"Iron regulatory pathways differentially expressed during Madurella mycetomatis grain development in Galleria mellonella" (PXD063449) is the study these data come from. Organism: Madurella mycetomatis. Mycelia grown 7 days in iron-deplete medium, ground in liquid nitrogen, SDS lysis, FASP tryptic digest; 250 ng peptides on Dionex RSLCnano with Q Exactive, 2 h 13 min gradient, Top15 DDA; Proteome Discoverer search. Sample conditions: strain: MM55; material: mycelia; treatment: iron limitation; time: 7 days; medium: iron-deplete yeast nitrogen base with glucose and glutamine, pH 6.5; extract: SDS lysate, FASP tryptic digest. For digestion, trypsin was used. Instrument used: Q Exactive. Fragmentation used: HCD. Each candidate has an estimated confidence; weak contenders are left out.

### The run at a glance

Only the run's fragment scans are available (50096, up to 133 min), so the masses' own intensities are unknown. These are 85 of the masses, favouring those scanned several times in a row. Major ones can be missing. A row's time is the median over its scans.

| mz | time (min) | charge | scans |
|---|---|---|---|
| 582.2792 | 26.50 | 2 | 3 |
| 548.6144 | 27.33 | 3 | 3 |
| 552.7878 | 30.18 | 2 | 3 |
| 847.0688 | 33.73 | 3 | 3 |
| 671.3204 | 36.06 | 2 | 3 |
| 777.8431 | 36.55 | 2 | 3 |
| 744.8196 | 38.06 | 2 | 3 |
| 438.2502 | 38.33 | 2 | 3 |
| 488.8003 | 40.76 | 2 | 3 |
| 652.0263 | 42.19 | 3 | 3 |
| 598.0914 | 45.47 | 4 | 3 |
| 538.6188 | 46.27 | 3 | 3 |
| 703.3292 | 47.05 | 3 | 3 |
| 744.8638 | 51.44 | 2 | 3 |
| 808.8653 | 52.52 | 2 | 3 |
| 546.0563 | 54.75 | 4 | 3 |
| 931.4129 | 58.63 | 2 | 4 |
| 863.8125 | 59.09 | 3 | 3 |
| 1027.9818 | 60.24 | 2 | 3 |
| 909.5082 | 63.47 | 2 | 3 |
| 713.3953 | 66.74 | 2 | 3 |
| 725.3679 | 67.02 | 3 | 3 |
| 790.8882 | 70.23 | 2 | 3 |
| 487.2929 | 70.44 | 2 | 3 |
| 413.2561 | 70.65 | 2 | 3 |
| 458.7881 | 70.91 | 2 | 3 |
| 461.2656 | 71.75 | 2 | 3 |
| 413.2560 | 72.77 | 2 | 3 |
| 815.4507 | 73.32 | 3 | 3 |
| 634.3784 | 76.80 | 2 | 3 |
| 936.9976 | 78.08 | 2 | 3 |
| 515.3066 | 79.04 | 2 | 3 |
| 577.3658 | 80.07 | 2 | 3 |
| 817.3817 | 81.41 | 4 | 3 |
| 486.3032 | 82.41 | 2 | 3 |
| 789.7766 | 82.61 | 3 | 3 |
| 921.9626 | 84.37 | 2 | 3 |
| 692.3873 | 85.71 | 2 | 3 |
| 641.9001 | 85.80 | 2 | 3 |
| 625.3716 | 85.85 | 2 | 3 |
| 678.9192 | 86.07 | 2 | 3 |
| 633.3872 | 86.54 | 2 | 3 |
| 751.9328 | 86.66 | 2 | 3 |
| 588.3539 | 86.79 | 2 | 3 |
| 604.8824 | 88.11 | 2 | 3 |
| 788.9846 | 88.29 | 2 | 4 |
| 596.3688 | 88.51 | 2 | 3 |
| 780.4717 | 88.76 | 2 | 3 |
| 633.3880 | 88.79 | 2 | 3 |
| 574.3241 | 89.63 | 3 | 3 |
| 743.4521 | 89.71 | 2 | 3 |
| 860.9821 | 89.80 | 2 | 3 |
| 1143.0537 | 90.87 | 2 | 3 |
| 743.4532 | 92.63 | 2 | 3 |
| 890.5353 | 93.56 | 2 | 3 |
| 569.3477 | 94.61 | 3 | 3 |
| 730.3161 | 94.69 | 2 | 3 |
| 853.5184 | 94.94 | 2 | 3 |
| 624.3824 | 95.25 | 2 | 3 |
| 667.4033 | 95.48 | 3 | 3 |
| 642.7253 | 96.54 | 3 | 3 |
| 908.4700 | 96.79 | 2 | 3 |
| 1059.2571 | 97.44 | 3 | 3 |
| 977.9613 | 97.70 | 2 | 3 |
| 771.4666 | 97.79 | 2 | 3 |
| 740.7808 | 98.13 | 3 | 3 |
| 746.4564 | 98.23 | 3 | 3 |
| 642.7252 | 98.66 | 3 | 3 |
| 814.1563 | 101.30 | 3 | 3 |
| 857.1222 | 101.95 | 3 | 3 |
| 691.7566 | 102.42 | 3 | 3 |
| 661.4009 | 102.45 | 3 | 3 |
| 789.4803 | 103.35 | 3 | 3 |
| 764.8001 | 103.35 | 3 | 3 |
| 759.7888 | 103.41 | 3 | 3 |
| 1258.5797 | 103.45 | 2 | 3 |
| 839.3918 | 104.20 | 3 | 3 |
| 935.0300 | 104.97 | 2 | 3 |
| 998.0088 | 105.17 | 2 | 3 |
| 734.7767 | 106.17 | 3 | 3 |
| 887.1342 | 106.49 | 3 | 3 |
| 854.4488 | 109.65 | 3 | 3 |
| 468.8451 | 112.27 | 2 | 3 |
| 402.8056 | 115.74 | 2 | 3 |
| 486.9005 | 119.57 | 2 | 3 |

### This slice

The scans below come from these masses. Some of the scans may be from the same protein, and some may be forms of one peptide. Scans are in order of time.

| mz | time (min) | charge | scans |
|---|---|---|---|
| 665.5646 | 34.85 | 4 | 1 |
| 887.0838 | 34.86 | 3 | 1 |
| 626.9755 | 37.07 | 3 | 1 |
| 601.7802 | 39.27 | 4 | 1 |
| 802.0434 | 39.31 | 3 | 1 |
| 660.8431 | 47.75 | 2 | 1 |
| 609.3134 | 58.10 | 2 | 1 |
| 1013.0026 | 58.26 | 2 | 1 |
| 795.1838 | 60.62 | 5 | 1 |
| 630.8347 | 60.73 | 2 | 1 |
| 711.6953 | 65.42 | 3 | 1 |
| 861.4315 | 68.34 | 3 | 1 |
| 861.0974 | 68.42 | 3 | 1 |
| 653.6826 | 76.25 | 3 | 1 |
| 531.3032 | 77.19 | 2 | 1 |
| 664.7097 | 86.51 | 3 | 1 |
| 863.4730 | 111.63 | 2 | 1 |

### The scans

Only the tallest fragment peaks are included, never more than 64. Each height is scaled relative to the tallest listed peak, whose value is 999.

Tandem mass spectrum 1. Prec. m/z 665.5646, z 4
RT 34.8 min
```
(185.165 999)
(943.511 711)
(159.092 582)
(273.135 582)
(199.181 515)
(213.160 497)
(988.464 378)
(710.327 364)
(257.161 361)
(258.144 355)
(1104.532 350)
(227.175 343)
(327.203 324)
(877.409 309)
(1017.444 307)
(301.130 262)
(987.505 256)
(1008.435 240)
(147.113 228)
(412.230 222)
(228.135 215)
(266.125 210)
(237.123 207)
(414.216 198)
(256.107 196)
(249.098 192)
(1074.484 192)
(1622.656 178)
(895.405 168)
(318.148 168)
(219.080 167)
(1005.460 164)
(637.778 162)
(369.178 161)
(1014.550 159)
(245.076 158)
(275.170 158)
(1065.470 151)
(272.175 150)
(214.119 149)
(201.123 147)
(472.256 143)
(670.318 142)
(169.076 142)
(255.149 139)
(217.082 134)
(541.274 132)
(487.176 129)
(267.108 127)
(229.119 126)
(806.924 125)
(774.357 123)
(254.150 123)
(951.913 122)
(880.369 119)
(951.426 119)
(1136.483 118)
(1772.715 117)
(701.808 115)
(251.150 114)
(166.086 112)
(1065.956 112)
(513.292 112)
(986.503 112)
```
Candidates:
  IVNWLDENQQATREEYEEHQK (99%)
From: Heat shock 70 kDa protein (MMYC01_202034, A0A175WDC7)
Peak identities:
```
(185.165 999) (a2)
(943.511 711) (unknown)
(159.092 582) (immonium W)
(273.135 582) (unknown)
(199.181 515) (unknown)
(213.160 497) (b2)
(988.464 378) (unknown)
(710.327 364) (y11++)
(257.161 361) (y2-H2O)
(258.144 355) (y2-NH3)
(1104.532 350) (unknown)
(227.175 343) (unknown)
(327.203 324) (b3)
(877.409 309) (unknown)
(1017.444 307) (y16++)
(301.130 262) (unknown)
(987.505 256) (unknown)
(1008.435 240) (y16-H2O++)
(147.113 228) (y1)
(412.230 222) (y3)
(228.135 215) (unknown)
(266.125 210) (unknown)
(237.123 207) (unknown)
(414.216 198) (internal-NWL)
(256.107 196) (unknown)
(249.098 192) (unknown)
(1074.484 192) (unknown)
(1622.656 178) (unknown)
(895.405 168) (y14++)
(318.148 168) (unknown)
(219.080 167) (unknown)
(1005.460 164) (unknown)
(637.778 162) (unknown)
(369.178 161) (unknown)
(1014.550 159) (unknown)
(245.076 158) (unknown)
(275.170 158) (y2)
(1065.470 151) (y17-NH3++)
(272.175 150) (unknown)
(214.119 149) (unknown)
(201.123 147) (unknown)
(472.256 143) (unknown)
(670.318 142) (y5)
(169.076 142) (unknown)
(255.149 139) (unknown)
(217.082 134) (unknown)
(541.274 132) (y4)
(487.176 129) (internal-DENQ)
(267.108 127) (unknown)
(229.119 126) (unknown)
(806.924 125) (unknown)
(774.357 123) (y12++)
(254.150 123) (unknown)
(951.913 122) (unknown)
(880.369 119) (unknown)
(951.426 119) (y15-NH3++)
(1136.483 118) (unknown)
(1772.715 117) (unknown)
(701.808 115) (y11-NH3++)
(251.150 114) (unknown)
(166.086 112) (unknown)
(1065.956 112) (unknown)
(513.292 112) (unknown)
(986.503 112) (unknown)
```

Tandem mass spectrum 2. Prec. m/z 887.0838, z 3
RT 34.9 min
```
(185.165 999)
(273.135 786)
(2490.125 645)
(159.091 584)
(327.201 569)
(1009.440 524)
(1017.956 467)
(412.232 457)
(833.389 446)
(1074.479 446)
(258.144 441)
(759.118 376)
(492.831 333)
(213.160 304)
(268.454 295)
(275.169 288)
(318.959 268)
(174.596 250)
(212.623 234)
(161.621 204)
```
The same neutral mass as scan 1, in a different charge state and at about the same time. The peaks in common include scan 1's b2, b3, y2 and y3.
Candidates:
  IVNWLDENQQATREEYEEHQK (90%)
From: Heat shock 70 kDa protein (MMYC01_202034, A0A175WDC7)
Peak identities:
```
(185.165 999) (a2)
(273.135 786) (unknown)
(2490.125 645) (unknown)
(159.091 584) (immonium W)
(327.201 569) (b3)
(1009.440 524) (unknown)
(1017.956 467) (unknown)
(412.232 457) (y3)
(833.389 446) (y6)
(1074.479 446) (unknown)
(258.144 441) (y2-NH3)
(759.118 376) (unknown)
(492.831 333) (unknown)
(213.160 304) (b2)
(268.454 295) (unknown)
(275.169 288) (y2)
(318.959 268) (unknown)
(174.596 250) (unknown)
(212.623 234) (unknown)
(161.621 204) (unknown)
```

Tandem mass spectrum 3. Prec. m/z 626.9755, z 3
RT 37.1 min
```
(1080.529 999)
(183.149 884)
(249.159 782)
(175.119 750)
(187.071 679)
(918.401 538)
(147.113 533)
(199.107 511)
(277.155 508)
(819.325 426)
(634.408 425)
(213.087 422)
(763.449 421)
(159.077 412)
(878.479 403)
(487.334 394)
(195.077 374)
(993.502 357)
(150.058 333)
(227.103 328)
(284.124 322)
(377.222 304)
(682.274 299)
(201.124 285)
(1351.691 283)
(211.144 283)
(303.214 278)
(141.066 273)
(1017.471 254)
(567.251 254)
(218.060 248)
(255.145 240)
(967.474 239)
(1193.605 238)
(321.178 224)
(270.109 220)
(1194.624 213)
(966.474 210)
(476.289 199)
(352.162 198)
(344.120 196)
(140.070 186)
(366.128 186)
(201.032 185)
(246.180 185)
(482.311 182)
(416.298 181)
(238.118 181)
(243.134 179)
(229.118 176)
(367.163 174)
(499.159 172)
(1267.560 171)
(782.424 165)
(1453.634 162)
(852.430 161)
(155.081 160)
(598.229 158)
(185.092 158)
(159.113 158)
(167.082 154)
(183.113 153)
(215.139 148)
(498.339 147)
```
Candidates:
  ETAPEGTLSDDEFAIKR (99%)
From: Aromatic-L-amino-acid decarboxylase (MMYC01_203608, A0A175W9X4)
Peak identities:
```
(1080.529 999) (y9)
(183.149 884) (unknown)
(249.159 782) (unknown)
(175.119 750) (y1)
(187.071 679) (unknown)
(918.401 538) (unknown)
(147.113 533) (unknown)
(199.107 511) (unknown)
(277.155 508) (unknown)
(819.325 426) (unknown)
(634.408 425) (y5)
(213.087 422) (b2-H2O)
(763.449 421) (y6)
(159.077 412) (unknown)
(878.479 403) (y7)
(487.334 394) (y4)
(195.077 374) (unknown)
(993.502 357) (y8)
(150.058 333) (unknown)
(227.103 328) (unknown)
(284.124 322) (b3-H2O)
(377.222 304) (unknown)
(682.274 299) (unknown)
(201.124 285) (unknown)
(1351.691 283) (y12)
(211.144 283) (unknown)
(303.214 278) (y2)
(141.066 273) (unknown)
(1017.471 254) (unknown)
(567.251 254) (b6-H2O)
(218.060 248) (unknown)
(255.145 240) (unknown)
(967.474 239) (unknown)
(1193.605 238) (y10)
(321.178 224) (unknown)
(270.109 220) (unknown)
(1194.624 213) (unknown)
(966.474 210) (unknown)
(476.289 199) (unknown)
(352.162 198) (unknown)
(344.120 196) (unknown)
(140.070 186) (unknown)
(366.128 186) (unknown)
(201.032 185) (unknown)
(246.180 185) (unknown)
(482.311 182) (unknown)
(416.298 181) (y3)
(238.118 181) (unknown)
(243.134 179) (unknown)
(229.118 176) (unknown)
(367.163 174) (unknown)
(499.159 172) (unknown)
(1267.560 171) (unknown)
(782.424 165) (unknown)
(1453.634 162) (unknown)
(852.430 161) (unknown)
(155.081 160) (unknown)
(598.229 158) (unknown)
(185.092 158) (unknown)
(159.113 158) (unknown)
(167.082 154) (unknown)
(183.113 153) (unknown)
(215.139 148) (unknown)
(498.339 147) (unknown)
```

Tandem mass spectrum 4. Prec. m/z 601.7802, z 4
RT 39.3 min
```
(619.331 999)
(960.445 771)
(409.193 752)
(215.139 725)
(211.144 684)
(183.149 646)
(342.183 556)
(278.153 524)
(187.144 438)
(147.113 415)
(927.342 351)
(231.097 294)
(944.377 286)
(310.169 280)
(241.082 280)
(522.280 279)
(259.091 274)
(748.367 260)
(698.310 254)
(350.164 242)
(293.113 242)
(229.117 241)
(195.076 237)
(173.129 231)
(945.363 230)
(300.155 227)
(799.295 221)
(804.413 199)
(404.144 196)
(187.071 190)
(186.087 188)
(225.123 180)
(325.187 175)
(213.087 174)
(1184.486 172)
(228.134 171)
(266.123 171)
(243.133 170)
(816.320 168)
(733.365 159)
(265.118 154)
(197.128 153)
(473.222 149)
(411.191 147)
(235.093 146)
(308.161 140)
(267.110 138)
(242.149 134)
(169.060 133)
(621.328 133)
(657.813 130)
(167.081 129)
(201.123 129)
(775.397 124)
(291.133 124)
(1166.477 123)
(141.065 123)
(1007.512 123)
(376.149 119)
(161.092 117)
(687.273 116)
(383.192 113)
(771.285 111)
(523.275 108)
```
Candidates:
  EEYEEHQKELEGVANPIMMK (90%)
From: Heat shock 70 kDa protein (MMYC01_202034, A0A175WDC7)
Peak identities:
```
(619.331 999) (y5)
(960.445 771) (unknown)
(409.193 752) (y3)
(215.139 725) (unknown)
(211.144 684) (unknown)
(183.149 646) (unknown)
(342.183 556) (internal-PIM)
(278.153 524) (y2)
(187.144 438) (unknown)
(147.113 415) (y1)
(927.342 351) (b7-H2O)
(231.097 294) (a2)
(944.377 286) (unknown)
(310.169 280) (y5++)
(241.082 280) (b2-H2O)
(522.280 279) (y4)
(259.091 274) (b2)
(748.367 260) (unknown)
(698.310 254) (unknown)
(350.164 242) (unknown)
(293.113 242) (unknown)
(229.117 241) (unknown)
(195.076 237) (unknown)
(173.129 231) (unknown)
(945.363 230) (b7)
(300.155 227) (internal-LEG)
(799.295 221) (b6-H2O)
(804.413 199) (y7)
(404.144 196) (b3-H2O)
(187.071 190) (unknown)
(186.087 188) (unknown)
(225.123 180) (unknown)
(325.187 175) (internal-NPI)
(213.087 174) (unknown)
(1184.486 172) (b9-H2O)
(228.134 171) (internal-GVA)
(266.123 171) (unknown)
(243.133 170) (unknown)
(816.320 168) (unknown)
(733.365 159) (y6)
(265.118 154) (unknown)
(197.128 153) (unknown)
(473.222 149) (internal-PIMM)
(411.191 147) (unknown)
(235.093 146) (unknown)
(308.161 140) (unknown)
(267.110 138) (unknown)
(242.149 134) (unknown)
(169.060 133) (unknown)
(621.328 133) (unknown)
(657.813 130) (unknown)
(167.081 129) (unknown)
(201.123 129) (unknown)
(775.397 124) (unknown)
(291.133 124) (unknown)
(1166.477 123) (unknown)
(141.065 123) (unknown)
(1007.512 123) (unknown)
(376.149 119) (unknown)
(161.092 117) (unknown)
(687.273 116) (unknown)
(383.192 113) (unknown)
(771.285 111) (unknown)
(523.275 108) (unknown)
```

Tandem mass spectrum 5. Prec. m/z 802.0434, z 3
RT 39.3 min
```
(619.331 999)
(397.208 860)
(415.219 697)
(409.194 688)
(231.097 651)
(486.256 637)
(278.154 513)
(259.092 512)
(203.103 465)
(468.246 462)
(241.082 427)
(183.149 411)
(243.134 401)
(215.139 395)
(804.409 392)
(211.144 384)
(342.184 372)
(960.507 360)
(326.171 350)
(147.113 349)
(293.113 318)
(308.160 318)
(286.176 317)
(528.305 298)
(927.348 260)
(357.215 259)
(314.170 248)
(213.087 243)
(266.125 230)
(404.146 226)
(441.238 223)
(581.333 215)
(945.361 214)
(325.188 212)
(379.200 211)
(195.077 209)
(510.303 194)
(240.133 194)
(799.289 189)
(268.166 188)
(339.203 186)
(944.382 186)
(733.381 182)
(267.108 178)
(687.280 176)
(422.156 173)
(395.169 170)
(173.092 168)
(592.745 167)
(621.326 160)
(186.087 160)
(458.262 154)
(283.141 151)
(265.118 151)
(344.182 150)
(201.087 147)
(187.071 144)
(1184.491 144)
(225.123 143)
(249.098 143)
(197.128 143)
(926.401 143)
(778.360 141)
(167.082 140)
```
The same neutral mass as scan 4, in a different charge state and at about the same time. The peaks in common include that scan's b2, b7, y1, y2, y3, y5, y6 and y7.
Candidates:
  EEYEEHQKELEGVANPIMMK (99%)
From: Heat shock 70 kDa protein (MMYC01_202034, A0A175WDC7)
Peak identities:
```
(619.331 999) (y5)
(397.208 860) (unknown)
(415.219 697) (unknown)
(409.194 688) (y3)
(231.097 651) (a2)
(486.256 637) (unknown)
(278.154 513) (y2)
(259.092 512) (b2)
(203.103 465) (unknown)
(468.246 462) (unknown)
(241.082 427) (b2-H2O)
(183.149 411) (unknown)
(243.134 401) (unknown)
(215.139 395) (unknown)
(804.409 392) (y7)
(211.144 384) (unknown)
(342.184 372) (internal-PIM)
(960.507 360) (y9)
(326.171 350) (unknown)
(147.113 349) (y1)
(293.113 318) (unknown)
(308.160 318) (unknown)
(286.176 317) (unknown)
(528.305 298) (unknown)
(927.348 260) (b7-H2O)
(357.215 259) (unknown)
(314.170 248) (unknown)
(213.087 243) (unknown)
(266.125 230) (unknown)
(404.146 226) (b3-H2O)
(441.238 223) (unknown)
(581.333 215) (unknown)
(945.361 214) (b7)
(325.188 212) (internal-NPI)
(379.200 211) (unknown)
(195.077 209) (unknown)
(510.303 194) (unknown)
(240.133 194) (unknown)
(799.289 189) (b6-H2O)
(268.166 188) (unknown)
(339.203 186) (unknown)
(944.382 186) (unknown)
(733.381 182) (y6)
(267.108 178) (unknown)
(687.280 176) (unknown)
(422.156 173) (b3)
(395.169 170) (internal-EHQ)
(173.092 168) (unknown)
(592.745 167) (b9-H2O++)
(621.326 160) (unknown)
(186.087 160) (unknown)
(458.262 154) (unknown)
(283.141 151) (internal-ANP)
(265.118 151) (unknown)
(344.182 150) (unknown)
(201.087 147) (unknown)
(187.071 144) (unknown)
(1184.491 144) (b9-H2O)
(225.123 143) (unknown)
(249.098 143) (unknown)
(197.128 143) (unknown)
(926.401 143) (unknown)
(778.360 141) (unknown)
(167.082 140) (unknown)
```

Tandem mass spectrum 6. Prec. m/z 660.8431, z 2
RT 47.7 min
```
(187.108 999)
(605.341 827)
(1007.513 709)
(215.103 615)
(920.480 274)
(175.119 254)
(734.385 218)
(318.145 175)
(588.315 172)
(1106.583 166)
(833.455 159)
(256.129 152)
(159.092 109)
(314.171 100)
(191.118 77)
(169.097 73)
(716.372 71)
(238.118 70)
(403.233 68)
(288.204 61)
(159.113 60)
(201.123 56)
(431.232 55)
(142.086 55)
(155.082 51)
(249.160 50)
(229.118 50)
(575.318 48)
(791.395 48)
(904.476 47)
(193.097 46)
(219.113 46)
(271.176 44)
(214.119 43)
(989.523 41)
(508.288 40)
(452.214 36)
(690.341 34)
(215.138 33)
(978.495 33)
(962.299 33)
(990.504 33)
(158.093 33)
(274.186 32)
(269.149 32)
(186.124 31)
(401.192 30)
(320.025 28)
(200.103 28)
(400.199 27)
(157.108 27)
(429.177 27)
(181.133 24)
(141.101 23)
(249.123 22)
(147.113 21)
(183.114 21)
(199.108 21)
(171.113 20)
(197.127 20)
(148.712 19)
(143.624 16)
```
Candidates:
  DVVSSVEPGYLR (99%)
From: Aromatic-L-amino-acid decarboxylase (MMYC01_203608, A0A175W9X4)
Peak identities:
```
(187.108 999) (a2)
(605.341 827) (y5)
(1007.513 709) (y9)
(215.103 615) (b2)
(920.480 274) (y8)
(175.119 254) (y1)
(734.385 218) (y6)
(318.145 175) (internal-PGY)
(588.315 172) (y5-NH3)
(1106.583 166) (y10)
(833.455 159) (y7)
(256.129 152) (unknown)
(159.092 109) (unknown)
(314.171 100) (b3)
(191.118 77) (unknown)
(169.097 73) (unknown)
(716.372 71) (y6-H2O)
(238.118 70) (unknown)
(403.233 68) (unknown)
(288.204 61) (y2)
(159.113 60) (unknown)
(201.123 56) (internal-VE-CO)
(431.232 55) (internal-PGYL)
(142.086 55) (unknown)
(155.082 51) (internal-PG)
(249.160 50) (unknown)
(229.118 50) (internal-VE)
(575.318 48) (unknown)
(791.395 48) (unknown)
(904.476 47) (unknown)
(193.097 46) (unknown)
(219.113 46) (unknown)
(271.176 44) (y2-NH3)
(214.119 43) (unknown)
(989.523 41) (unknown)
(508.288 40) (y4)
(452.214 36) (unknown)
(690.341 34) (unknown)
(215.138 33) (unknown)
(978.495 33) (unknown)
(962.299 33) (unknown)
(990.504 33) (unknown)
(158.093 33) (y1-NH3)
(274.186 32) (unknown)
(269.149 32) (unknown)
(186.124 31) (unknown)
(401.192 30) (unknown)
(320.025 28) (unknown)
(200.103 28) (unknown)
(400.199 27) (unknown)
(157.108 27) (y1-H2O)
(429.177 27) (unknown)
(181.133 24) (unknown)
(141.101 23) (unknown)
(249.123 22) (unknown)
(147.113 21) (unknown)
(183.114 21) (unknown)
(199.108 21) (unknown)
(171.113 20) (unknown)
(197.127 20) (unknown)
(148.712 19) (unknown)
(143.624 16) (unknown)
```

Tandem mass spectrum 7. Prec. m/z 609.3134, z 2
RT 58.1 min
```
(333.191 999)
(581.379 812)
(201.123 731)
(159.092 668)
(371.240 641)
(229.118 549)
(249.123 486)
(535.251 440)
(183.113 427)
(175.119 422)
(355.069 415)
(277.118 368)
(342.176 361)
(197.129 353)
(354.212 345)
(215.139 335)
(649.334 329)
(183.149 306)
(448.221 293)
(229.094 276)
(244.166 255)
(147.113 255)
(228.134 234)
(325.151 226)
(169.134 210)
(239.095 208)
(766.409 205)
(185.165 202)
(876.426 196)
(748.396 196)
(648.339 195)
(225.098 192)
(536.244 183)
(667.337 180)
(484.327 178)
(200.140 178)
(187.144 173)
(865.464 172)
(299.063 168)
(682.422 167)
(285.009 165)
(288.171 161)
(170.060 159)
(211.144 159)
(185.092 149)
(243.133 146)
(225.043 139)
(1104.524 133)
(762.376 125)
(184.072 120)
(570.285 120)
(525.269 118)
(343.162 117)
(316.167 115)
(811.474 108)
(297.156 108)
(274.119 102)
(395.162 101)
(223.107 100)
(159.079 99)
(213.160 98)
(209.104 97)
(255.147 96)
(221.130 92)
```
Candidates:
  IDLNNLSDWK (99%)
From: Cleft lip and palate transmembrane protein 1 (MMYC01_201435, A0A175W4D8)
Peak identities:
```
(333.191 999) (y2)
(581.379 812) (unknown)
(201.123 731) (a2)
(159.092 668) (immonium W)
(371.240 641) (unknown)
(229.118 549) (b2)
(249.123 486) (unknown)
(535.251 440) (y4)
(183.113 427) (unknown)
(175.119 422) (unknown)
(355.069 415) (unknown)
(277.118 368) (unknown)
(342.176 361) (internal-LNN)
(197.129 353) (unknown)
(354.212 345) (unknown)
(215.139 335) (unknown)
(649.334 329) (unknown)
(183.149 306) (unknown)
(448.221 293) (y3)
(229.094 276) (unknown)
(244.166 255) (unknown)
(147.113 255) (y1)
(228.134 234) (unknown)
(325.151 226) (unknown)
(169.134 210) (unknown)
(239.095 208) (unknown)
(766.409 205) (unknown)
(185.165 202) (unknown)
(876.426 196) (y7)
(748.396 196) (unknown)
(648.339 195) (y5)
(225.098 192) (unknown)
(536.244 183) (unknown)
(667.337 180) (unknown)
(484.327 178) (unknown)
(200.140 178) (unknown)
(187.144 173) (unknown)
(865.464 172) (unknown)
(299.063 168) (unknown)
(682.422 167) (unknown)
(285.009 165) (unknown)
(288.171 161) (unknown)
(170.060 159) (unknown)
(211.144 159) (unknown)
(185.092 149) (unknown)
(243.133 146) (unknown)
(225.043 139) (unknown)
(1104.524 133) (y9)
(762.376 125) (y6)
(184.072 120) (unknown)
(570.285 120) (b5)
(525.269 118) (unknown)
(343.162 117) (internal-DLN)
(316.167 115) (y2-NH3)
(811.474 108) (unknown)
(297.156 108) (unknown)
(274.119 102) (unknown)
(395.162 101) (unknown)
(223.107 100) (unknown)
(159.079 99) (unknown)
(213.160 98) (unknown)
(209.104 97) (unknown)
(255.147 96) (unknown)
(221.130 92) (unknown)
```
Another precursor seems to contribute: LEISHSVVFETPLPVR [z=3] - y1 175.119, b2 243.133, y3 371.240, y4 484.327, y5 581.379, b6 667.337, y6 682.422, b7 766.409

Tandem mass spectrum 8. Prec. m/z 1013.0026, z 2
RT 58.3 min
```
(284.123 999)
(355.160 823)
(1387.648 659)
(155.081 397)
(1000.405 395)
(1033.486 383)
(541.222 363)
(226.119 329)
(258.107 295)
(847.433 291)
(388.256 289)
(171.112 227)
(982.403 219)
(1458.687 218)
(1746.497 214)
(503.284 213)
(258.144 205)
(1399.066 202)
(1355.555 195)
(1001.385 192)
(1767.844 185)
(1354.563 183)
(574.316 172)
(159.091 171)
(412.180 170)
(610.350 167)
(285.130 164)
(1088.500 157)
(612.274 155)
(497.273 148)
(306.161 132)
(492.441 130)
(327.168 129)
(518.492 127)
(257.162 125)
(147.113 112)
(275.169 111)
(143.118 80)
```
Candidates:
  GLLPGEAPQEGESWADIQK (99%)
From: Aromatic-L-amino-acid decarboxylase (MMYC01_203608, A0A175W9X4)
Peak identities:
```
(284.123 999) (internal-PGE)
(355.160 823) (internal-PQE)
(1387.648 659) (y12)
(155.081 397) (unknown)
(1000.405 395) (unknown)
(1033.486 383) (y9)
(541.222 363) (internal-PQEGE)
(226.119 329) (unknown)
(258.107 295) (internal-GEA)
(847.433 291) (y7)
(388.256 289) (y3)
(171.112 227) (b2)
(982.403 219) (unknown)
(1458.687 218) (y13)
(1746.497 214) (unknown)
(503.284 213) (y4)
(258.144 205) (y2-NH3)
(1399.066 202) (unknown)
(1355.555 195) (unknown)
(1001.385 192) (unknown)
(1767.844 185) (unknown)
(1354.563 183) (unknown)
(574.316 172) (y5)
(159.091 171) (immonium W)
(412.180 170) (internal-PQEG)
(610.350 167) (unknown)
(285.130 164) (unknown)
(1088.500 157) (unknown)
(612.274 155) (unknown)
(497.273 148) (unknown)
(306.161 132) (unknown)
(492.441 130) (unknown)
(327.168 129) (unknown)
(518.492 127) (unknown)
(257.162 125) (y2-H2O)
(147.113 112) (y1)
(275.169 111) (y2)
(143.118 80) (a2)
```

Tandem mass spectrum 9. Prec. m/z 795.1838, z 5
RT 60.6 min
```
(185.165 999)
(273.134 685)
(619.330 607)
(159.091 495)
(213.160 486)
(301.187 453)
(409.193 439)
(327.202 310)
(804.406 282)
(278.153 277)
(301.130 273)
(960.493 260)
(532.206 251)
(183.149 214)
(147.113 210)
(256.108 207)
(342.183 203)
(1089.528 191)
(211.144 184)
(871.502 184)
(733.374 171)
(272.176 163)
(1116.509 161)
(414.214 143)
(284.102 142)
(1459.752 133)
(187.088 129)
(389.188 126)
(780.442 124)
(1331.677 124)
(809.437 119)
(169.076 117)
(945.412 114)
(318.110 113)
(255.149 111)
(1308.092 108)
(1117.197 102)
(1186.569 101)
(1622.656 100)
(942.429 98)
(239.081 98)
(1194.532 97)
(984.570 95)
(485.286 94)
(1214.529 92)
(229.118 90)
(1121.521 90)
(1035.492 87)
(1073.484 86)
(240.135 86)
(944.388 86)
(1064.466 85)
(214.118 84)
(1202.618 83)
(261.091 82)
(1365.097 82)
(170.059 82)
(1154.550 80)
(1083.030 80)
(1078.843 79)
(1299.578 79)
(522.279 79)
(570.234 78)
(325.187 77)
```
Relative to scan 1, the neutral mass is about 1312.65 Da heavier. The peaks in common include scan 1's b2, b3 and y1.
Candidates:
  IVNWLDENQQATREEYEEHQKELEGVANPIMMK (90%)
From: Heat shock 70 kDa protein (MMYC01_202034, A0A175WDC7)
Peak identities:
```
(185.165 999) (a2)
(273.134 685) (internal-NW-CO)
(619.330 607) (y5)
(159.091 495) (immonium W)
(213.160 486) (b2)
(301.187 453) (unknown)
(409.193 439) (y3)
(327.202 310) (b3)
(804.406 282) (y7)
(278.153 277) (y2)
(301.130 273) (internal-NW)
(960.493 260) (y9)
(532.206 251) (unknown)
(183.149 214) (internal-PI-CO)
(147.113 210) (y1)
(256.108 207) (unknown)
(342.183 203) (internal-PIM)
(1089.528 191) (y10)
(211.144 184) (internal-PI)
(871.502 184) (unknown)
(733.374 171) (y6)
(272.176 163) (unknown)
(1116.509 161) (unknown)
(414.214 143) (internal-NWL)
(284.102 142) (unknown)
(1459.752 133) (y13)
(187.088 129) (unknown)
(389.188 126) (unknown)
(780.442 124) (unknown)
(1331.677 124) (y12)
(809.437 119) (unknown)
(169.076 117) (unknown)
(945.412 114) (unknown)
(318.110 113) (unknown)
(255.149 111) (unknown)
(1308.092 108) (unknown)
(1117.197 102) (unknown)
(1186.569 101) (unknown)
(1622.656 100) (unknown)
(942.429 98) (unknown)
(239.081 98) (unknown)
(1194.532 97) (unknown)
(984.570 95) (unknown)
(485.286 94) (unknown)
(1214.529 92) (unknown)
(229.118 90) (internal-LD)
(1121.521 90) (unknown)
(1035.492 87) (unknown)
(1073.484 86) (unknown)
(240.135 86) (unknown)
(944.388 86) (unknown)
(1064.466 85) (unknown)
(214.118 84) (internal-VN)
(1202.618 83) (y11)
(261.091 82) (unknown)
(1365.097 82) (unknown)
(170.059 82) (unknown)
(1154.550 80) (unknown)
(1083.030 80) (unknown)
(1078.843 79) (unknown)
(1299.578 79) (unknown)
(522.279 79) (y4)
(570.234 78) (unknown)
(325.187 77) (internal-NPI)
```

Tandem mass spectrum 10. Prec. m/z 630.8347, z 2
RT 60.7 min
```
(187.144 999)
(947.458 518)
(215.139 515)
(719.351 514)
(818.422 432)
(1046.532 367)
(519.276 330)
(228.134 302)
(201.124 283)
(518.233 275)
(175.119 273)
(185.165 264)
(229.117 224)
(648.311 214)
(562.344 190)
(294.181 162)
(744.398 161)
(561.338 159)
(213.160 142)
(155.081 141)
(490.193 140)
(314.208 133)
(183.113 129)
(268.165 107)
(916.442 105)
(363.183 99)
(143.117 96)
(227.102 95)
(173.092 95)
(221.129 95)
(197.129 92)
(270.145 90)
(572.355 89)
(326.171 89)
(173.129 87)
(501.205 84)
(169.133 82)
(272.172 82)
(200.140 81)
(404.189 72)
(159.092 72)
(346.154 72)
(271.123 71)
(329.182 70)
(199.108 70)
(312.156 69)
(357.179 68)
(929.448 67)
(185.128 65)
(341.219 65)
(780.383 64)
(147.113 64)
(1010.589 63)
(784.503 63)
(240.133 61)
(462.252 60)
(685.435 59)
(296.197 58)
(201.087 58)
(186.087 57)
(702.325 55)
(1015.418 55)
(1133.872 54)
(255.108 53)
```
Candidates:
  TLVEVAEGVMRG (99%)
From: Aromatic-L-amino-acid decarboxylase (MMYC01_203608, A0A175W9X4)
Peak identities:
```
(187.144 999) (a2)
(947.458 518) (y9)
(215.139 515) (b2)
(719.351 514) (y7)
(818.422 432) (y8)
(1046.532 367) (y10)
(519.276 330) (y5)
(228.134 302) (unknown)
(201.124 283) (internal-VE-CO)
(518.233 275) (unknown)
(175.119 273) (unknown)
(185.165 264) (internal-LV-CO)
(229.117 224) (internal-VE)
(648.311 214) (y6)
(562.344 190) (unknown)
(294.181 162) (unknown)
(744.398 161) (unknown)
(561.338 159) (unknown)
(213.160 142) (internal-LV)
(155.081 141) (unknown)
(490.193 140) (unknown)
(314.208 133) (b3)
(183.113 129) (unknown)
(268.165 107) (unknown)
(916.442 105) (unknown)
(363.183 99) (y3)
(143.117 96) (unknown)
(227.102 95) (unknown)
(173.092 95) (internal-AE-CO)
(221.129 95) (unknown)
(197.129 92) (b2-H2O)
(270.145 90) (unknown)
(572.355 89) (unknown)
(326.171 89) (unknown)
(173.129 87) (unknown)
(501.205 84) (unknown)
(169.133 82) (unknown)
(272.172 82) (unknown)
(200.140 81) (unknown)
(404.189 72) (unknown)
(159.092 72) (unknown)
(346.154 72) (y3-NH3)
(271.123 71) (unknown)
(329.182 70) (unknown)
(199.108 70) (unknown)
(312.156 69) (unknown)
(357.179 68) (internal-VAEG)
(929.448 67) (y9-H2O)
(185.128 65) (unknown)
(341.219 65) (unknown)
(780.383 64) (unknown)
(147.113 64) (unknown)
(1010.589 63) (unknown)
(784.503 63) (unknown)
(240.133 61) (unknown)
(462.252 60) (y4)
(685.435 59) (unknown)
(296.197 58) (b3-H2O)
(201.087 58) (internal-AE)
(186.087 57) (unknown)
(702.325 55) (y7-NH3)
(1015.418 55) (unknown)
(1133.872 54) (unknown)
(255.108 53) (unknown)
```

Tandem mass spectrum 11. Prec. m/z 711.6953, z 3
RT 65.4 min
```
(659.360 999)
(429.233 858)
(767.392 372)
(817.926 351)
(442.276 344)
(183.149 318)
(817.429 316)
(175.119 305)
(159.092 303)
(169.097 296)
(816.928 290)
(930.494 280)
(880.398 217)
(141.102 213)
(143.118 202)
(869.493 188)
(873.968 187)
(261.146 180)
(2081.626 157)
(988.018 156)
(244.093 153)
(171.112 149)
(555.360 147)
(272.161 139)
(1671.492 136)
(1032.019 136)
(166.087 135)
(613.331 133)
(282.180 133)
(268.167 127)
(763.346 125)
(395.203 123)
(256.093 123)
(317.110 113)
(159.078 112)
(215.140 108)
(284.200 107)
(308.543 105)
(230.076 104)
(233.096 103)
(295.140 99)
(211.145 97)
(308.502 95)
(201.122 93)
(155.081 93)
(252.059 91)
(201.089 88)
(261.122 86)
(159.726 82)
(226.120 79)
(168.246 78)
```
Candidates:
  ASDGGLVTDYREWQIPLGR (99%)
From: Aromatic-L-amino-acid decarboxylase (MMYC01_203608, A0A175W9X4)
Peak identities:
```
(659.360 999) (y10++)
(429.233 858) (internal-LVTD)
(767.392 372) (y12++)
(817.926 351) (y13++ 2nd isotope)
(442.276 344) (y4)
(183.149 318) (unknown)
(817.429 316) (y13++ isotope)
(175.119 305) (y1)
(159.092 303) (immonium W)
(169.097 296) (unknown)
(816.928 290) (y13++)
(930.494 280) (y16++)
(880.398 217) (unknown)
(141.102 213) (unknown)
(143.118 202) (unknown)
(869.493 188) (y7)
(873.968 187) (unknown)
(261.146 180) (unknown)
(2081.626 157) (unknown)
(988.018 156) (y17++)
(244.093 153) (unknown)
(171.112 149) (unknown)
(555.360 147) (y5)
(272.161 139) (unknown)
(1671.492 136) (unknown)
(1032.019 136) (unknown)
(166.087 135) (unknown)
(613.331 133) (unknown)
(282.180 133) (unknown)
(268.167 127) (internal-PLG)
(763.346 125) (unknown)
(395.203 123) (unknown)
(256.093 123) (b3-H2O)
(317.110 113) (internal-SDGG)
(159.078 112) (b2)
(215.140 108) (unknown)
(284.200 107) (unknown)
(308.543 105) (unknown)
(230.076 104) (internal-DGG)
(233.096 103) (unknown)
(295.140 99) (unknown)
(211.145 97) (unknown)
(308.502 95) (unknown)
(201.122 93) (unknown)
(155.081 93) (unknown)
(252.059 91) (unknown)
(201.089 88) (unknown)
(261.122 86) (unknown)
(159.726 82) (unknown)
(226.120 79) (unknown)
(168.246 78) (unknown)
```

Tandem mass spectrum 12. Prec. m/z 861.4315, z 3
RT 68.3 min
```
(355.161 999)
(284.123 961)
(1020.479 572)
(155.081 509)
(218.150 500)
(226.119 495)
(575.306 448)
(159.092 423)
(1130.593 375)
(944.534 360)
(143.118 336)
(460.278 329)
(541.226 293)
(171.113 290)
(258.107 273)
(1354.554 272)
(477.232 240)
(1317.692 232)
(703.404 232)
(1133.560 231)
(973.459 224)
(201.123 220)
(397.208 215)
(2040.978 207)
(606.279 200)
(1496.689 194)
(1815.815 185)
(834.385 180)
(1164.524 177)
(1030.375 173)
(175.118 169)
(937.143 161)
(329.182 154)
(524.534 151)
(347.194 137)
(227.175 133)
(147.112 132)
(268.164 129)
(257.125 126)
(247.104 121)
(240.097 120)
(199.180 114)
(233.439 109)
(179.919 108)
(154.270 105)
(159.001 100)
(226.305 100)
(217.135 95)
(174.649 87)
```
Candidates:
  GLLPGEAPQEGESWADIQKDLEAK isolated at M+1 (90%)
From: Aromatic-L-amino-acid decarboxylase (MMYC01_203608, A0A175W9X4)
Peak identities:
```
(355.161 999) (internal-PQE)
(284.123 961) (internal-PGE)
(1020.479 572) (unknown)
(155.081 509) (unknown)
(218.150 500) (y2)
(226.119 495) (unknown)
(575.306 448) (y5)
(159.092 423) (immonium W)
(1130.593 375) (y10)
(944.534 360) (y8)
(143.118 336) (a2)
(460.278 329) (y4)
(541.226 293) (internal-PQEGE)
(171.113 290) (b2)
(258.107 273) (internal-GEA)
(1354.554 272) (unknown)
(477.232 240) (unknown)
(1317.692 232) (unknown)
(703.404 232) (y6)
(1133.560 231) (unknown)
(973.459 224) (unknown)
(201.123 220) (y2-NH3)
(397.208 215) (internal-LPGE)
(2040.978 207) (unknown)
(606.279 200) (unknown)
(1496.689 194) (unknown)
(1815.815 185) (unknown)
(834.385 180) (unknown)
(1164.524 177) (unknown)
(1030.375 173) (unknown)
(175.118 169) (unknown)
(937.143 161) (unknown)
(329.182 154) (y3-H2O)
(524.534 151) (unknown)
(347.194 137) (y3)
(227.175 133) (unknown)
(147.112 132) (y1)
(268.164 129) (internal-LPG)
(257.125 126) (unknown)
(247.104 121) (unknown)
(240.097 120) (internal-GEA-H2O)
(199.180 114) (unknown)
(233.439 109) (unknown)
(179.919 108) (unknown)
(154.270 105) (unknown)
(159.001 100) (unknown)
(226.305 100) (unknown)
(217.135 95) (unknown)
(174.649 87) (unknown)
```

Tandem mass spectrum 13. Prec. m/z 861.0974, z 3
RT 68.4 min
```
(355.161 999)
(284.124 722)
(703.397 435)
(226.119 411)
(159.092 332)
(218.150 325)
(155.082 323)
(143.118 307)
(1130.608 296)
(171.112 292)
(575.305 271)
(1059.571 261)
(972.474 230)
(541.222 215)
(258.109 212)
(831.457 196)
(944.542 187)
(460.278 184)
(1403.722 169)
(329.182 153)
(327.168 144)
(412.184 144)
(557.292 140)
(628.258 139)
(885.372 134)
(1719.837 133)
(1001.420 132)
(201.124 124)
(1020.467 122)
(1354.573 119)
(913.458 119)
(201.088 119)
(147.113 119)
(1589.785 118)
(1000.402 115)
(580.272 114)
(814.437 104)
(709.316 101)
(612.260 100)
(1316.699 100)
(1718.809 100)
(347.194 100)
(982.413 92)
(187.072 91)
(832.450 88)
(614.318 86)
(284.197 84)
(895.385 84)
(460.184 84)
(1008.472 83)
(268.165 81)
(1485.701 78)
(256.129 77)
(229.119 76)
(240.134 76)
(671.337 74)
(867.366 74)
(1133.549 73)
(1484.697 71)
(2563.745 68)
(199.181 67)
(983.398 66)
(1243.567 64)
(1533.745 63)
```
Compared with scan 8, the neutral mass is about 556.28 Da heavier. Shared peaks include scan 8's b2 and y1. Shifted by that mass: scan 8's y2 to 831.457 (y7 here), y3 to 944.542 (y8 here), y4 to 1059.571 (y9 here), y5 to 1130.608 (y10 here), y7 to 1403.722 (y12 here).
Candidates:
  GLLPGEAPQEGESWADIQKDLEAK (99%)
From: Aromatic-L-amino-acid decarboxylase (MMYC01_203608, A0A175W9X4)
Peak identities:
```
(355.161 999) (internal-PQE)
(284.124 722) (internal-PGE)
(703.397 435) (y6)
(226.119 411) (internal-PQ)
(159.092 332) (immonium W)
(218.150 325) (y2)
(155.082 323) (internal-PG)
(143.118 307) (a2)
(1130.608 296) (y10)
(171.112 292) (b2)
(575.305 271) (y5)
(1059.571 261) (y9)
(972.474 230) (y17++)
(541.222 215) (internal-PQEGE)
(258.109 212) (internal-QE)
(831.457 196) (y7)
(944.542 187) (y8)
(460.278 184) (y4)
(1403.722 169) (y12)
(329.182 153) (y3-H2O)
(327.168 144) (unknown)
(412.184 144) (internal-PQEG)
(557.292 140) (y5-H2O)
(628.258 139) (internal-PQEGES)
(885.372 134) (unknown)
(1719.837 133) (unknown)
(1001.420 132) (unknown)
(201.124 124) (y2-NH3)
(1020.467 122) (unknown)
(1354.573 119) (unknown)
(913.458 119) (unknown)
(201.088 119) (internal-EA)
(147.113 119) (y1)
(1589.785 118) (y14)
(1000.402 115) (unknown)
(580.272 114) (internal-PGEAPQ)
(814.437 104) (y7-NH3)
(709.316 101) (unknown)
(612.260 100) (unknown)
(1316.699 100) (y11)
(1718.809 100) (unknown)
(347.194 100) (y3)
(982.413 92) (unknown)
(187.072 91) (internal-GE)
(832.450 88) (unknown)
(614.318 86) (unknown)
(284.197 84) (b3)
(895.385 84) (unknown)
(460.184 84) (internal-GESW)
(1008.472 83) (unknown)
(268.165 81) (internal-LPG)
(1485.701 78) (unknown)
(256.129 77) (unknown)
(229.119 76) (internal-DI)
(240.134 76) (unknown)
(671.337 74) (unknown)
(867.366 74) (unknown)
(1133.549 73) (unknown)
(1484.697 71) (unknown)
(2563.745 68) (unknown)
(199.181 67) (unknown)
(983.398 66) (unknown)
(1243.567 64) (unknown)
(1533.745 63) (unknown)
```

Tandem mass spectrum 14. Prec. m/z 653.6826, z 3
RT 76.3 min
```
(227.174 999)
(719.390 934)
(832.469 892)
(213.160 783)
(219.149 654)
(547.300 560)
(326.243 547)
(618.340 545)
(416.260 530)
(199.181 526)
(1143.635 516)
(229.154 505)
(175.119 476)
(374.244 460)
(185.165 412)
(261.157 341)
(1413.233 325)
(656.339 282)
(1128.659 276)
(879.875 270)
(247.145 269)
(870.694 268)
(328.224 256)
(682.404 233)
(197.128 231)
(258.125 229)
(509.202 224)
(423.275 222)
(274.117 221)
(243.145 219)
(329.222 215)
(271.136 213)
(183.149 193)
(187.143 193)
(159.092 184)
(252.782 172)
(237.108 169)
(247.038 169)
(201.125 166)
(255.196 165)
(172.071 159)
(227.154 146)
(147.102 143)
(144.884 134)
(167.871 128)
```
Candidates:
  GGGVIQGSASEAILTAMVAAR (90%)
From: Aromatic-L-amino-acid decarboxylase (MMYC01_203608, A0A175W9X4)
Peak identities:
```
(227.174 999) (unknown)
(719.390 934) (y7)
(832.469 892) (y8)
(213.160 783) (unknown)
(219.149 654) (unknown)
(547.300 560) (y5)
(326.243 547) (unknown)
(618.340 545) (y6)
(416.260 530) (y4)
(199.181 526) (unknown)
(1143.635 516) (unknown)
(229.154 505) (unknown)
(175.119 476) (y1)
(374.244 460) (unknown)
(185.165 412) (unknown)
(261.157 341) (unknown)
(1413.233 325) (unknown)
(656.339 282) (b8)
(1128.659 276) (unknown)
(879.875 270) (unknown)
(247.145 269) (unknown)
(870.694 268) (unknown)
(328.224 256) (internal-ILT)
(682.404 233) (unknown)
(197.128 231) (unknown)
(258.125 229) (unknown)
(509.202 224) (unknown)
(423.275 222) (unknown)
(274.117 221) (unknown)
(243.145 219) (a4)
(329.222 215) (unknown)
(271.136 213) (b4)
(183.149 193) (unknown)
(187.143 193) (unknown)
(159.092 184) (unknown)
(252.782 172) (unknown)
(237.108 169) (unknown)
(247.038 169) (unknown)
(201.125 166) (unknown)
(255.196 165) (unknown)
(172.071 159) (b3)
(227.154 146) (unknown)
(147.102 143) (unknown)
(144.884 134) (unknown)
(167.871 128) (unknown)
```

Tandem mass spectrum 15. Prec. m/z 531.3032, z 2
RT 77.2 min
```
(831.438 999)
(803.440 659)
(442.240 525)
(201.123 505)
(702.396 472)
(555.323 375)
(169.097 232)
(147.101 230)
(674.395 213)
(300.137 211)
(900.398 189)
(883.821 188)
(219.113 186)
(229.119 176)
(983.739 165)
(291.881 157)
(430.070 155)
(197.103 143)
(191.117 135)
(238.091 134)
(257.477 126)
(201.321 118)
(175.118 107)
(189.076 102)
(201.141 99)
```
Candidates:
  GRLDLFEVL (98%)
From: Aromatic-L-amino-acid decarboxylase (MMYC01_203608, A0A175W9X4)
Peak identities:
```
(831.438 999) (b7)
(803.440 659) (a7)
(442.240 525) (b4)
(201.123 505) (unknown)
(702.396 472) (b6)
(555.323 375) (b5)
(169.097 232) (unknown)
(147.101 230) (unknown)
(674.395 213) (a6)
(300.137 211) (unknown)
(900.398 189) (unknown)
(883.821 188) (unknown)
(219.113 186) (unknown)
(229.119 176) (unknown)
(983.739 165) (unknown)
(291.881 157) (unknown)
(430.070 155) (unknown)
(197.103 143) (b2-NH3)
(191.117 135) (unknown)
(238.091 134) (unknown)
(257.477 126) (unknown)
(201.321 118) (unknown)
(175.118 107) (unknown)
(189.076 102) (unknown)
(201.141 99) (unknown)
```

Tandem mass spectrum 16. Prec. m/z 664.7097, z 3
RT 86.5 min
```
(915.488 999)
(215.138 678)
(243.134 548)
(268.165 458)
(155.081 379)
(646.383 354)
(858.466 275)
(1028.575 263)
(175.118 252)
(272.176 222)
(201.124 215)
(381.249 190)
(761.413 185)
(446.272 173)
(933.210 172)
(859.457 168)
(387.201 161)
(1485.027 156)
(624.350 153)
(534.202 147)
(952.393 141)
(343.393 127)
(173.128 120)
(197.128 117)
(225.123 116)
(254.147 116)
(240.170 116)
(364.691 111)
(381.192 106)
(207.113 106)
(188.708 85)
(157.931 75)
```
Candidates: no peptide assigned

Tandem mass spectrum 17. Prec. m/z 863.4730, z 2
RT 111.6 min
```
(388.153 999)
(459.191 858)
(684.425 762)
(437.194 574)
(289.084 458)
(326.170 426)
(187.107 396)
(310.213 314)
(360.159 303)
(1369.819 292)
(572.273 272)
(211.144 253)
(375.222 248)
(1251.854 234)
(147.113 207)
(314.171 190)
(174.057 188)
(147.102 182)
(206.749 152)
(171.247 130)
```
Candidates:
  [Acetyl]-MDVALEILDPLVLDK (99%)
From: Lathosterol oxidase (MMYC01_204713, A0A175W6K4)
Peak identities:
```
(388.153 999) (b3)
(459.191 858) (b4)
(684.425 762) (y6)
(437.194 574) (unknown)
(289.084 458) (b2)
(326.170 426) (internal-LDP)
(187.107 396) (unknown)
(310.213 314) (internal-PLV)
(360.159 303) (a3)
(1369.819 292) (unknown)
(572.273 272) (b5)
(211.144 253) (internal-PL)
(375.222 248) (y3)
(1251.854 234) (unknown)
(147.113 207) (y1)
(314.171 190) (internal-ALE)
(174.057 188) (b1)
(147.102 182) (unknown)
(206.749 152) (unknown)
(171.247 130) (unknown)
```

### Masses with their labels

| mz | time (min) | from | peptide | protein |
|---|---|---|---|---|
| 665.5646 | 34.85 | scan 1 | IVNWLDENQQATREEYEEHQK | Heat shock 70 kDa protein (A0A175WDC7) |
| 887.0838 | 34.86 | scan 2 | IVNWLDENQQATREEYEEHQK | Heat shock 70 kDa protein (A0A175WDC7) |
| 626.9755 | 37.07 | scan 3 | ETAPEGTLSDDEFAIKR | Aromatic-L-amino-acid decarboxylase (A0A175W9X4) |
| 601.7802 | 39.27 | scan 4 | EEYEEHQKELEGVANPIMMK | Heat shock 70 kDa protein (A0A175WDC7) |
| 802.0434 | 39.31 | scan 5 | EEYEEHQKELEGVANPIMMK | Heat shock 70 kDa protein (A0A175WDC7) |
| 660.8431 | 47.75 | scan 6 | DVVSSVEPGYLR | Aromatic-L-amino-acid decarboxylase (A0A175W9X4) |
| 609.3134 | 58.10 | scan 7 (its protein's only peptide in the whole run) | IDLNNLSDWK | Cleft lip and palate transmembrane protein 1 (A0A175W4D8) (rests on one peptide) |
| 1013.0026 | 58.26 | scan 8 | GLLPGEAPQEGESWADIQK | Aromatic-L-amino-acid decarboxylase (A0A175W9X4) |
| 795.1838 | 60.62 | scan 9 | IVNWLDENQQATREEYEEHQKELEGVANPIMMK | Heat shock 70 kDa protein (A0A175WDC7) |
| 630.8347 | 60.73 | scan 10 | TLVEVAEGVMRG | Aromatic-L-amino-acid decarboxylase (A0A175W9X4) |
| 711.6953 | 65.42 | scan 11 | ASDGGLVTDYREWQIPLGR | Aromatic-L-amino-acid decarboxylase (A0A175W9X4) |
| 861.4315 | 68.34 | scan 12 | GLLPGEAPQEGESWADIQKDLEAK isolated at M+1 | Aromatic-L-amino-acid decarboxylase (A0A175W9X4) |
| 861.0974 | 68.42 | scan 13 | GLLPGEAPQEGESWADIQKDLEAK | Aromatic-L-amino-acid decarboxylase (A0A175W9X4) |
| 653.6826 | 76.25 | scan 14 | GGGVIQGSASEAILTAMVAAR | Aromatic-L-amino-acid decarboxylase (A0A175W9X4) |
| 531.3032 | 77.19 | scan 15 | GRLDLFEVL | Aromatic-L-amino-acid decarboxylase (A0A175W9X4) |
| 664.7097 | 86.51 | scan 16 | unlabelled | - |
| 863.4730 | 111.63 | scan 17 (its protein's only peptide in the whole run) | [Acetyl]-MDVALEILDPLVLDK | Lathosterol oxidase (A0A175W6K4) (rests on one peptide) |

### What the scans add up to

- Scans 1, 2, 4, 5 and 9: 3 peptides of Heat shock 70 kDa protein (MMYC01_202034, A0A175WDC7). These scans cover residues 566-598 of its 639 residues.
- Scans 3, 6, 8, 10, 11, 12, 13, 14 and 15: 8 peptides of Aromatic-L-amino-acid decarboxylase (MMYC01_203608, A0A175W9X4). These scans cover residues 28-63, 140-160, 166-182, 351-369, 408-416 and 490-501 of its 501 residues.